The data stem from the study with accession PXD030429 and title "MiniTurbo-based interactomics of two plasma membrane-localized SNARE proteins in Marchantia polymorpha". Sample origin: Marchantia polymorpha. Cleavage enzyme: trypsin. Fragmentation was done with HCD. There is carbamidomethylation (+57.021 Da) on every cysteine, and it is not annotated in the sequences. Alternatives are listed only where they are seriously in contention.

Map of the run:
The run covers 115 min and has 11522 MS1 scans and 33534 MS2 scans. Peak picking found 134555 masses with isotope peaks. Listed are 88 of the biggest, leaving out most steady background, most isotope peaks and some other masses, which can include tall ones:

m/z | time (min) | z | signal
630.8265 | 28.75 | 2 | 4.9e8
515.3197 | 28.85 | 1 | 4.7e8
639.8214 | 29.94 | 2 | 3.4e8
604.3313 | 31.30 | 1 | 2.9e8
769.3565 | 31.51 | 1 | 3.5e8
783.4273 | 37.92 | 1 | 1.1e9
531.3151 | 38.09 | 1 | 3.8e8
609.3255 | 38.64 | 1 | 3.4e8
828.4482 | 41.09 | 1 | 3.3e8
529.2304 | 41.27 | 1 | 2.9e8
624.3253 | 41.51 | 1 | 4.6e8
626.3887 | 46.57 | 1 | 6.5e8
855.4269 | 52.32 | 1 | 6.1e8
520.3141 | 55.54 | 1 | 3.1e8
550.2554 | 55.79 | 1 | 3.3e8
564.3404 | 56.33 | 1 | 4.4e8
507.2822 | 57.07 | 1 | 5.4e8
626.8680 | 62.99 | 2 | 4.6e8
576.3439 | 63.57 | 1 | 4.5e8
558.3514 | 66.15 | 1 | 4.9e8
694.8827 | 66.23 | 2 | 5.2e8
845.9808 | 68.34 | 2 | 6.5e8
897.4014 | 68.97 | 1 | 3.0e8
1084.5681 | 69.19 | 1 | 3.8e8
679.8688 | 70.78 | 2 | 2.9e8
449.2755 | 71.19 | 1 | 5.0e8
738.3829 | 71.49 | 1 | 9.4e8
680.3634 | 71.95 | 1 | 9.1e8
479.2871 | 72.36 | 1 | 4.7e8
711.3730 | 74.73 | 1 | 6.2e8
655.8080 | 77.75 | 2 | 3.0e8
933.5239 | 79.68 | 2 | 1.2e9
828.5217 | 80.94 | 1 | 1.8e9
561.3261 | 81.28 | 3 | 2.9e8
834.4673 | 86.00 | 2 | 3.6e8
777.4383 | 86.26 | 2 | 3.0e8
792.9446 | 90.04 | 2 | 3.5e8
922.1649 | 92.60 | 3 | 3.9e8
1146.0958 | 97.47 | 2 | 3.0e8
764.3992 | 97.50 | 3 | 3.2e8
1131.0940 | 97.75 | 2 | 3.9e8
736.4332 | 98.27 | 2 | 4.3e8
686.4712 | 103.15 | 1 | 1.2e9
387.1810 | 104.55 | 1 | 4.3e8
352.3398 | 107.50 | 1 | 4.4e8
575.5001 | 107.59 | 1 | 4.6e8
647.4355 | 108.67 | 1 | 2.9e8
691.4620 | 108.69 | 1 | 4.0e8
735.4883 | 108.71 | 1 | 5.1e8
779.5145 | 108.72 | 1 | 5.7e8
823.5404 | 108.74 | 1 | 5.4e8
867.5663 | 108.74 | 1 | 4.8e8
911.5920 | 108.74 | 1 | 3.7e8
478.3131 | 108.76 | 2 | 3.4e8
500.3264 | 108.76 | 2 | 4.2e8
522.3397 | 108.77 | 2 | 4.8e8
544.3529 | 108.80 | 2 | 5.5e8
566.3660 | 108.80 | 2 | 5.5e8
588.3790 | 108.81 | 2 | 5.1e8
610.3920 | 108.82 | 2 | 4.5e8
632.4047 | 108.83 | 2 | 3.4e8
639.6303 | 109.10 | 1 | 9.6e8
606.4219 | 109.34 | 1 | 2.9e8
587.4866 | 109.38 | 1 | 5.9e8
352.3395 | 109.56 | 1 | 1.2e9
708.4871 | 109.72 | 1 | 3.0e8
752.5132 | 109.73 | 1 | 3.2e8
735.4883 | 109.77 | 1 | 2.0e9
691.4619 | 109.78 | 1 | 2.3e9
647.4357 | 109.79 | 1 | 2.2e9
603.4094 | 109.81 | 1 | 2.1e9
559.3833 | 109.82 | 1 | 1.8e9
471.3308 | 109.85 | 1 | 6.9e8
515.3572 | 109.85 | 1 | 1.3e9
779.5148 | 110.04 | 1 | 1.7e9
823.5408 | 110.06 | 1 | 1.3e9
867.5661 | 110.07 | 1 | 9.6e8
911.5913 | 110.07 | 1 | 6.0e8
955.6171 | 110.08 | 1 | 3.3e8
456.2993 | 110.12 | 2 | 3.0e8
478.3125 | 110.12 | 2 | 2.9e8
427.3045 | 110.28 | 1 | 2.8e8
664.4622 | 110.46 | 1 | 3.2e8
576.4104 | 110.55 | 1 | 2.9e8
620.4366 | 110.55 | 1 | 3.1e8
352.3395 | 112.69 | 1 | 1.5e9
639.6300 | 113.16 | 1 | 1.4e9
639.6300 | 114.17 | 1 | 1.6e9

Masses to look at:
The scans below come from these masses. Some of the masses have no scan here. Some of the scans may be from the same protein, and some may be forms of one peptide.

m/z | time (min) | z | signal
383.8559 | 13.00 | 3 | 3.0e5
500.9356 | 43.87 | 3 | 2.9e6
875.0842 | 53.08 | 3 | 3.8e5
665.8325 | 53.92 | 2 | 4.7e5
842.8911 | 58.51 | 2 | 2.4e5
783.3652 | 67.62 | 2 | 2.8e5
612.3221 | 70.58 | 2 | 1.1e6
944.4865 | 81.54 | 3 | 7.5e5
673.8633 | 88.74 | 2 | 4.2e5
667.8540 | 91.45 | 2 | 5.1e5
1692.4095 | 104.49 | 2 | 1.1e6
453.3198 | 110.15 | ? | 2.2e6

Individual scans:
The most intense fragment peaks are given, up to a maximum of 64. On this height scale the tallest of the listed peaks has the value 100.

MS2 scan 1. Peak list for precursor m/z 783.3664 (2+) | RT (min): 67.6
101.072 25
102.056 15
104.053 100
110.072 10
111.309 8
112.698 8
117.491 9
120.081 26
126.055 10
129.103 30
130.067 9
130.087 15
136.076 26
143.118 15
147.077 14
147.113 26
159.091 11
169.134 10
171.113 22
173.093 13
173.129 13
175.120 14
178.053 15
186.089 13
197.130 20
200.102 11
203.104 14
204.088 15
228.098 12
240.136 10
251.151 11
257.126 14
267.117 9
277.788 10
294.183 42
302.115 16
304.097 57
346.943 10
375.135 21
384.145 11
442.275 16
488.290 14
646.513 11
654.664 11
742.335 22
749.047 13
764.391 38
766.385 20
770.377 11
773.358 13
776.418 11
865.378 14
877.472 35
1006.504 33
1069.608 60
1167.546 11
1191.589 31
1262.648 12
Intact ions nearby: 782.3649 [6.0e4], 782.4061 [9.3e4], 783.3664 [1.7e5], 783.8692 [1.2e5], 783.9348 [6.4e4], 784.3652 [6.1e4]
Likeliest peptide: DGMAGQELGDQAVFK
Probability correct: 99%
From: Divinyl chlorophyllide a 8-vinyl-reductase, chloroplastic (Mp_5g20690, A0AAF6BKH3)
Peak annotations: 101.072 (immonium Q), 102.056 (immonium E), 104.053 (immonium M), 120.081 (immonium F), 129.103 (y1-H2O+), 130.087 (y1-NH3+), 147.113 (y1+), 257.126 (internal AGQ), 294.183 (y2+), 304.097 (b3+), 375.135 (b4+), 764.391 (y7+), 877.472 (y8+), 1006.504 (y9+), 1191.589 (y11+), 1262.648 (y12+)

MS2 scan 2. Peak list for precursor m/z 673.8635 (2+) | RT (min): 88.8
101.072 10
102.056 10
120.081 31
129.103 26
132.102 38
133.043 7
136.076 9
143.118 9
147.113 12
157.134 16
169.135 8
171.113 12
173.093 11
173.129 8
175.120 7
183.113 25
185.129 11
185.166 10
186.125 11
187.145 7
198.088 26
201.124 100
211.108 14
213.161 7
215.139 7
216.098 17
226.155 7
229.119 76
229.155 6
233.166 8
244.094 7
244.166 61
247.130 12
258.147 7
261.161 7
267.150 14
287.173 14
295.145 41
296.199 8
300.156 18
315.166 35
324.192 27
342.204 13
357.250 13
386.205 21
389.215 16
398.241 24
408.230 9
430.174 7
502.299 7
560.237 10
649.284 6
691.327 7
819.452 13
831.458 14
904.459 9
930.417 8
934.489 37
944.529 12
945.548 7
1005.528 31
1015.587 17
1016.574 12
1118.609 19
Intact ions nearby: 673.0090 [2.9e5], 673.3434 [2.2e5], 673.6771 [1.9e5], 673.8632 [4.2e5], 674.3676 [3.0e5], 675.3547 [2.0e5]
Likeliest peptide: EVLADFDSLLPK
Probability correct: 99%
From: glutamate synthase (NADH) (Mp_1g25420, A0AAF6AU64)
Peak annotations: 102.056 (a1+), 120.081 (immonium F), 129.103 (y1-H2O+), 147.113 (y1+), 157.134 (internal LA-CO), 185.129 (internal LA), 185.166 (internal VL-CO), 201.124 (a2+), 211.108 (b2-H2O+), 213.161 (internal VL), 226.155 (y2-H2O+), 229.119 (b2+), 244.166 (y2+), 300.156 (internal LAD), 324.192 (b3-H2O+), 342.204 (b3+), 357.250 (y3+), 819.452 (y7+), 934.489 (y8+), 1005.528 (y9+), 1118.609 (y10+)

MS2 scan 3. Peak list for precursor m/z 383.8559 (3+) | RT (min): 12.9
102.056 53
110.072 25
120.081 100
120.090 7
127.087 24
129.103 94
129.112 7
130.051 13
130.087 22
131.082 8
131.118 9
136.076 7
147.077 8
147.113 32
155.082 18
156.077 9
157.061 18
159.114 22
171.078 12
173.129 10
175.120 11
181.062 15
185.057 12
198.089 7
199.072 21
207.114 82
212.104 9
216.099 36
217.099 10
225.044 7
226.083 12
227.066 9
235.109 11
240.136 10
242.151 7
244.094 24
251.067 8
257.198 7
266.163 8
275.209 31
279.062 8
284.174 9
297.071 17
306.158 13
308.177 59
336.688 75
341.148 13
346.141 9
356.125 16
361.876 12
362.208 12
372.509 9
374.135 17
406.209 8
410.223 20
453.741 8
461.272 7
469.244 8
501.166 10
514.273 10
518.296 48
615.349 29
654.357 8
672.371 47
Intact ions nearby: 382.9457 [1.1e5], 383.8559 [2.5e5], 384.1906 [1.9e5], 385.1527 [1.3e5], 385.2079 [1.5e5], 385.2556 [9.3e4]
Likeliest peptide: NESFGPGGEKK
Probability correct: 99%
From: 30S ribosomal protein S21, chloroplastic (Mp_4g21580, A0AAF6BCC3)
Peak annotations: 102.056 (immonium E), 120.081 (immonium F), 127.087 (internal GP-CO), 129.103 (y1-H2O+), 130.087 (y1-NH3+), 147.113 (y1+), 155.082 (internal GP), 207.114 (internal SF-CO), 212.104 (internal GPG), 216.099 (a2+), 217.099 (internal SF-H2O), 226.083 (b2-H2O+), 227.066 (b2-NH3+), 235.109 (internal SF), 244.094 (b2+), 257.198 (y2-H2O+), 275.209 (y2+), 308.177 (y6++), 336.688 (y7++), 341.148 (internal PGGE), 410.223 (y8++), 453.741 (y9++), 461.272 (y4+), 469.244 (internal PGGEK), 518.296 (y5+), 615.349 (y6+), 654.357 (y7-H2O+), 672.371 (y7+)

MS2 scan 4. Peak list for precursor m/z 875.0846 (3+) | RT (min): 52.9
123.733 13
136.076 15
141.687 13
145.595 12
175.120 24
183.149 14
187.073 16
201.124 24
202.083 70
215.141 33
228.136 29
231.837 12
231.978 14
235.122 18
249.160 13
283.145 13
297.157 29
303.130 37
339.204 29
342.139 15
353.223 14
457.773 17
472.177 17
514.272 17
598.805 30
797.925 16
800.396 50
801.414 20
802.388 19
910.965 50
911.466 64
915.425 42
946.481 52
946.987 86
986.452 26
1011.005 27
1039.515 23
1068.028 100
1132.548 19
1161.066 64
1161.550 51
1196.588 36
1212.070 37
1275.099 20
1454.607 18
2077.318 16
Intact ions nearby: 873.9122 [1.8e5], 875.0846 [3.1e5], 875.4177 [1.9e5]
Likeliest peptide: SNTGEGGEAPERLEPLADGTQNPQR
Probability correct: 99%
From: glutamate synthase (NADH) (Mp_1g25420, A0AAF6AU64)
Peak annotations: 175.120 (y1+), 202.083 (b2+), 303.130 (b3+), 342.139 (b4-H2O+), 514.272 (y4+), 598.805 (y11++), 797.925 (y14++), 800.396 (y7+), 910.965 (y16++), 911.466 (y16++ 13C), 915.425 (y8+), 946.481 (y17++), 946.987 (y17++ 13C), 986.452 (y9+), 1011.005 (y18++), 1039.515 (y19++), 1068.028 (y20++), 1132.548 (y21++), 1161.066 (y22++), 1196.588 (y11+)

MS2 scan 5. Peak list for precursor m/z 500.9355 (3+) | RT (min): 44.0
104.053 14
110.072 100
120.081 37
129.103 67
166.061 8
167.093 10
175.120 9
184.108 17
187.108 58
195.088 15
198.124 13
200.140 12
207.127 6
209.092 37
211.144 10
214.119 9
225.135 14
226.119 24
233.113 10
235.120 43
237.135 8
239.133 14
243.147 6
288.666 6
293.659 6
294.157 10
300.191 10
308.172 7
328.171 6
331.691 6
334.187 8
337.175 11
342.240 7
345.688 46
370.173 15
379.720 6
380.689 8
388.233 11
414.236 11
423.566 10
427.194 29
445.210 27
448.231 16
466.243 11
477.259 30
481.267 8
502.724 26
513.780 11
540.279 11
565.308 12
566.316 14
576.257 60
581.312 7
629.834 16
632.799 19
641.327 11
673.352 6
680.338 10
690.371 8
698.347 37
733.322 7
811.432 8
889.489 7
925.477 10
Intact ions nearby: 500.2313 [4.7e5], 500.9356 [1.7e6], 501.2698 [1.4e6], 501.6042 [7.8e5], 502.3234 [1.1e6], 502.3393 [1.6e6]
Likeliest peptide: NKPHVNIGTIGHVD
Probability correct: 99%
From: Elongation factor Tu (AXG93_1052s1180, A0A176VVX8)
Peak annotations: 110.072 (immonium H), 167.093 (internal GH-CO), 195.088 (internal GH), 207.127 (internal PH-CO), 214.119 (internal VN), 225.135 (b2-H2O+), 226.119 (b2-NH3+), 233.113 (y2+), 235.120 (internal PH), 237.135 (internal HV), 239.133 (b4++), 243.147 (b2+), 288.666 (b5++), 294.157 (internal GHV), 308.172 (internal IGH), 334.187 (internal PHV), 337.175 (b6-NH3++), 345.688 (b6++), 370.173 (y3+), 427.194 (y4+), 448.231 (internal PHVN), 477.259 (b4+), 481.267 (b9++), 540.279 (y5+), 566.316 (b11++), 629.834 (y12++), 641.327 (y6+), 680.338 (y7-H2O+), 690.371 (b6+), 698.347 (y7+), 811.432 (y8+), 925.477 (y9+)

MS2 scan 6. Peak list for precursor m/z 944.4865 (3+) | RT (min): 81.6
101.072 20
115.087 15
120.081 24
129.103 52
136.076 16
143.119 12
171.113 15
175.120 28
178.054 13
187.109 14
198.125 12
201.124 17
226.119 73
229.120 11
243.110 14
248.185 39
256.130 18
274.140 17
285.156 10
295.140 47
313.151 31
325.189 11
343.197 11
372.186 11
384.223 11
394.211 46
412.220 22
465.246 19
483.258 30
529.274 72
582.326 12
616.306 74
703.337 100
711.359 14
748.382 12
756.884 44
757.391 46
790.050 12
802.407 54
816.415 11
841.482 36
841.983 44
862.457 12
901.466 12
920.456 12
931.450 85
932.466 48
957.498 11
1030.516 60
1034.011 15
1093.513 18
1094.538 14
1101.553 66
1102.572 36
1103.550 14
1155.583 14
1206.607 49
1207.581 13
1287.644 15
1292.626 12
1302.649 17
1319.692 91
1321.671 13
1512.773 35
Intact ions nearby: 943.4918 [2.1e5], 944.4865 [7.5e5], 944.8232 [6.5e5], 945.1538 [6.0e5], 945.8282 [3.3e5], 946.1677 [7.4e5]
Likeliest peptide: KYSEVLDNSGLIPQSVAVEVSSPGAER
Probability correct: 99%
From: Uncharacterized protein (AXG93_4751s1080, A0A176VFI2)
Peak annotations: 101.072 (immonium Q), 136.076 (immonium Y), 143.119 (internal GL-CO), 171.113 (internal GL), 175.120 (y1+), 187.109 (internal SV), 198.125 (internal PQ-CO), 201.124 (internal EV-CO), 226.119 (internal PQ), 229.120 (internal EV), 256.130 (y5-H2O++), 274.140 (internal VSS), 295.140 (internal PQS-H2O), 313.151 (internal PQS), 372.186 (internal NSGL), 412.220 (internal PQSV), 483.258 (internal PQSVA), 529.274 (y5+), 582.326 (internal PQSVAV), 616.306 (y6+), 703.337 (y7+), 748.382 (y15-NH3++), 756.884 (y15++), 757.391 (y15++ 13C), 802.407 (y8+), 816.415 (b15++), 901.466 (b17++), 931.450 (y9+), 1030.516 (y10+), 1093.513 (b10+), 1101.553 (y11+), 1206.607 (b11+), 1287.644 (y13+), 1302.649 (b12-NH3+), 1319.692 (b12+), 1512.773 (y15+)

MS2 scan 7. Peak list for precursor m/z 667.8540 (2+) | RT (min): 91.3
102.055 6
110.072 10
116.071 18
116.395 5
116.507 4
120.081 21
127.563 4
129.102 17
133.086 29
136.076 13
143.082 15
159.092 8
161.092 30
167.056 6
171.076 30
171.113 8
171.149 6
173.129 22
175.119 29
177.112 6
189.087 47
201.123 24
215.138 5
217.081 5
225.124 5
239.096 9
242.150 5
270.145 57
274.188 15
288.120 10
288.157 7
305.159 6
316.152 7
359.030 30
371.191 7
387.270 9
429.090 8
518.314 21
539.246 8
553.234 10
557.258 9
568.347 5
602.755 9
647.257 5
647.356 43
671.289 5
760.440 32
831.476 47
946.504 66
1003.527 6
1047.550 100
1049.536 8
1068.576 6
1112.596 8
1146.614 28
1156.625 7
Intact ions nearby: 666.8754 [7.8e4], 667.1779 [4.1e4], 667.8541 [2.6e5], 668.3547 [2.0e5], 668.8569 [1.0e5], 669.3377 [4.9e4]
Likeliest peptide: STVTDALEMLVR
Probability correct: 99%
From: glutamate synthase (NADH) (Mp_1g25420, A0AAF6AU64)
Peak annotations: 102.055 (immonium E), 161.092 (a2+), 171.076 (b2-H2O+), 173.129 (internal TV-CO), 175.119 (y1+), 189.087 (b2+), 201.123 (internal TV), 217.081 (internal TD), 270.145 (b3-H2O+), 274.188 (y2+), 288.120 (internal TDA), 288.157 (b3+), 316.152 (internal VTD), 371.191 (b4-H2O+), 387.270 (y3+), 518.314 (y4+), 557.258 (b6-H2O+), 647.356 (y5+), 760.440 (y6+), 831.476 (y7+), 946.504 (y8+), 1047.550 (y9+), 1146.614 (y10+)

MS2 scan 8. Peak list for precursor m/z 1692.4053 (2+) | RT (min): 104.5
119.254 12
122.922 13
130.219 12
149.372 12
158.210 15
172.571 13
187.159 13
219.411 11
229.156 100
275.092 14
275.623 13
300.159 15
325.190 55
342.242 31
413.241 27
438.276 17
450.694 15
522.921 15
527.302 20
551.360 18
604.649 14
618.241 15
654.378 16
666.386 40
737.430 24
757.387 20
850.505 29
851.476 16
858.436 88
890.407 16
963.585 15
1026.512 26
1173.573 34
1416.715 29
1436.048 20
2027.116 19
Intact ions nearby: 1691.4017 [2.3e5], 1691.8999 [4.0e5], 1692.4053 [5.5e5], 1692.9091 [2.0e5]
Likeliest peptide: unidentified

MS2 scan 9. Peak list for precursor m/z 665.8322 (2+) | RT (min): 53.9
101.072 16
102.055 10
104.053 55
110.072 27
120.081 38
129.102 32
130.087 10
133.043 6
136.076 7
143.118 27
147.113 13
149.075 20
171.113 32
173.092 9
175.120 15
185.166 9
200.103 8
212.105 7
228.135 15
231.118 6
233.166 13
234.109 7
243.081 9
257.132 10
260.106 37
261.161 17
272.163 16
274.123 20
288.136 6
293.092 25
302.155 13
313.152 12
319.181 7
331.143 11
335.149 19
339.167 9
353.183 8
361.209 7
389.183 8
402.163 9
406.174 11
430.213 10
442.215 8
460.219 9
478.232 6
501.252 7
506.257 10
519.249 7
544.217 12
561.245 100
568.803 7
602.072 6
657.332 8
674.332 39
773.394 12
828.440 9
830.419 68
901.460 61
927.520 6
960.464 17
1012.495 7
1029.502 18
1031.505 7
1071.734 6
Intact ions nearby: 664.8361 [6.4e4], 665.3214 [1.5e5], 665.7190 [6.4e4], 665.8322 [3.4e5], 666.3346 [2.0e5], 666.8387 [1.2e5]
Likeliest peptide: AVMQAGVIPECR
Probability correct: 99%
From: 30S ribosomal protein S21, chloroplastic (Mp_4g21580, A0AAF6BCC3)
Peak annotations: 101.072 (immonium Q), 102.055 (immonium E), 104.053 (immonium M), 133.043 (immonium C(cam)), 143.118 (a2+), 171.113 (b2+), 175.120 (y1+), 200.103 (internal QA), 228.135 (internal AGV), 231.118 (internal VM), 260.106 (internal MQ), 302.155 (b3+), 331.143 (internal MQA), 335.149 (y2+), 430.213 (b4+), 501.252 (b5+), 506.257 (y9-H2O++), 544.217 (y4-NH3+), 561.245 (y4+), 657.332 (b7+), 674.332 (y5+), 773.394 (y6+), 830.419 (y7+), 901.460 (y8+), 1012.495 (y9-NH3+), 1029.502 (y9+)

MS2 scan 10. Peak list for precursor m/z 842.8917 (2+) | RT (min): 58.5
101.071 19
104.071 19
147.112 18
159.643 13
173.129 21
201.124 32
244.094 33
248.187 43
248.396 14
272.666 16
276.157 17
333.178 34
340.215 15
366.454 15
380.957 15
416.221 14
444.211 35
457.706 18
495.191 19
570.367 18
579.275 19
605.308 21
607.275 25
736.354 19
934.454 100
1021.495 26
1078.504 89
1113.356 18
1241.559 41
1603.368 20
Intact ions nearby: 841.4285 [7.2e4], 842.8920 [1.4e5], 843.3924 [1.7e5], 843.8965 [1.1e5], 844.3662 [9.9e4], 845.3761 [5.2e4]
Likeliest peptide: LSDQYGSPTMTDIEK
Probability correct: 99%
From: Uncharacterized protein (AXG93_4751s1080, A0A176VFI2)
Peak annotations: 101.071 (immonium Q), 147.112 (y1+), 173.129 (a2+), 201.124 (b2+), 244.094 (internal DQ), 276.157 (y2+), 444.211 (b4+), 579.275 (a5+), 605.308 (y5+), 607.275 (b5+), 736.354 (y6+), 934.454 (y8+), 1021.495 (y9+), 1078.504 (y10+), 1241.559 (y11+)

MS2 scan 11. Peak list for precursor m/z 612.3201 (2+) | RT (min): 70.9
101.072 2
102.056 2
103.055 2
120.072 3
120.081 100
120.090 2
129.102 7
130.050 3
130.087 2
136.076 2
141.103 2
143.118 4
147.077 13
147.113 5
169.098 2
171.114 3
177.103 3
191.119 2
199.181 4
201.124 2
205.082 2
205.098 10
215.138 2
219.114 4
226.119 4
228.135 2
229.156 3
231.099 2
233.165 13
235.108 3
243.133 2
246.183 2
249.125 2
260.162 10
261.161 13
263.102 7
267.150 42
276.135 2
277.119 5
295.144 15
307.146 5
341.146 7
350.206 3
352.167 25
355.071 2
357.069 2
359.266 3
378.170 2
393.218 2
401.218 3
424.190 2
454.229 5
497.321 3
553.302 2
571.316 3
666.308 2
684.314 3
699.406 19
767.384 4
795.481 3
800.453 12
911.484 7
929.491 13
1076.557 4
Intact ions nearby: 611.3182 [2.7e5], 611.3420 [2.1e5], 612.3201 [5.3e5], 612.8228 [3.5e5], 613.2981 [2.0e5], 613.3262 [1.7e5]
Likeliest peptide: FFETPQDIVK
Probability correct: 99%
From: 30S ribosomal protein S21, chloroplastic (Mp_4g21580, A0AAF6BCC3)
Peak annotations: 101.072 (immonium Q), 102.056 (immonium E), 120.081 (immonium F), 129.102 (y1-H2O+), 130.087 (y1-NH3+), 147.113 (y1+), 226.119 (internal PQ), 229.156 (y2-NH3+), 231.099 (internal ET), 246.183 (y2+), 249.125 (internal FE-CO), 267.150 (a2+), 277.119 (internal FE), 295.144 (b2+), 341.146 (internal PQD), 350.206 (y6++), 359.266 (y3+), 378.170 (internal FET), 424.190 (b3+), 454.229 (internal PQDI), 553.302 (internal PQDIV), 699.406 (y6+), 800.453 (y7+), 911.484 (y8-H2O+), 929.491 (y8+), 1076.557 (y9+)

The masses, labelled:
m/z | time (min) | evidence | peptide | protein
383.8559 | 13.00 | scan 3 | NESFGPGGEKK | 30S ribosomal protein S21, chloroplastic (A0AAF6BCC3)
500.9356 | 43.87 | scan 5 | NKPHVNIGTIGHVD | Elongation factor Tu (A0A176VVX8)
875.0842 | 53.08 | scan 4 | SNTGEGGEAPERLEPLADGTQNPQR | glutamate synthase (NADH) (A0AAF6AU64)
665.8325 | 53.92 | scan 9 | AVMQAGVIPECR | 30S ribosomal protein S21, chloroplastic (A0AAF6BCC3)
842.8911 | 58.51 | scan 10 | LSDQYGSPTMTDIEK | Uncharacterized protein (A0A176VFI2)
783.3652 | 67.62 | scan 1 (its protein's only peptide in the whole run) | DGMAGQELGDQAVFK | Divinyl chlorophyllide a 8-vinyl-reductase, chloroplastic (A0AAF6BKH3) (rests on one peptide)
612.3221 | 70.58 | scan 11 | FFETPQDIVK | 30S ribosomal protein S21, chloroplastic (A0AAF6BCC3)
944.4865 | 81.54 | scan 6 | KYSEVLDNSGLIPQSVAVEVSSPGAER | Uncharacterized protein (A0A176VFI2)
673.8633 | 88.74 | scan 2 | EVLADFDSLLPK | glutamate synthase (NADH) (A0AAF6AU64)
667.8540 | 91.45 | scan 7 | STVTDALEMLVR | glutamate synthase (NADH) (A0AAF6AU64)
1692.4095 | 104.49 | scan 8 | unassigned | -
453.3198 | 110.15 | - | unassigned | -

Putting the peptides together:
- Scans 2, 4 and 7: 3 peptides of glutamate synthase (NADH) (Mp_1g25420, A0AAF6AU64). These scans cover residues 155-166, 1067-1091 and 1636-1647 of its 2331 residues.
- Scans 3, 9 and 11: 3 peptides of 30S ribosomal protein S21, chloroplastic (Mp_4g21580, A0AAF6BCC3). These scans cover residues 112-123, 127-136 and 154-164 of its 187 residues.
- Scans 6 and 10: 2 peptides of Uncharacterized protein (AXG93_4751s1080, A0A176VFI2). These scans cover residues 718-732 and 736-762 of its 853 residues.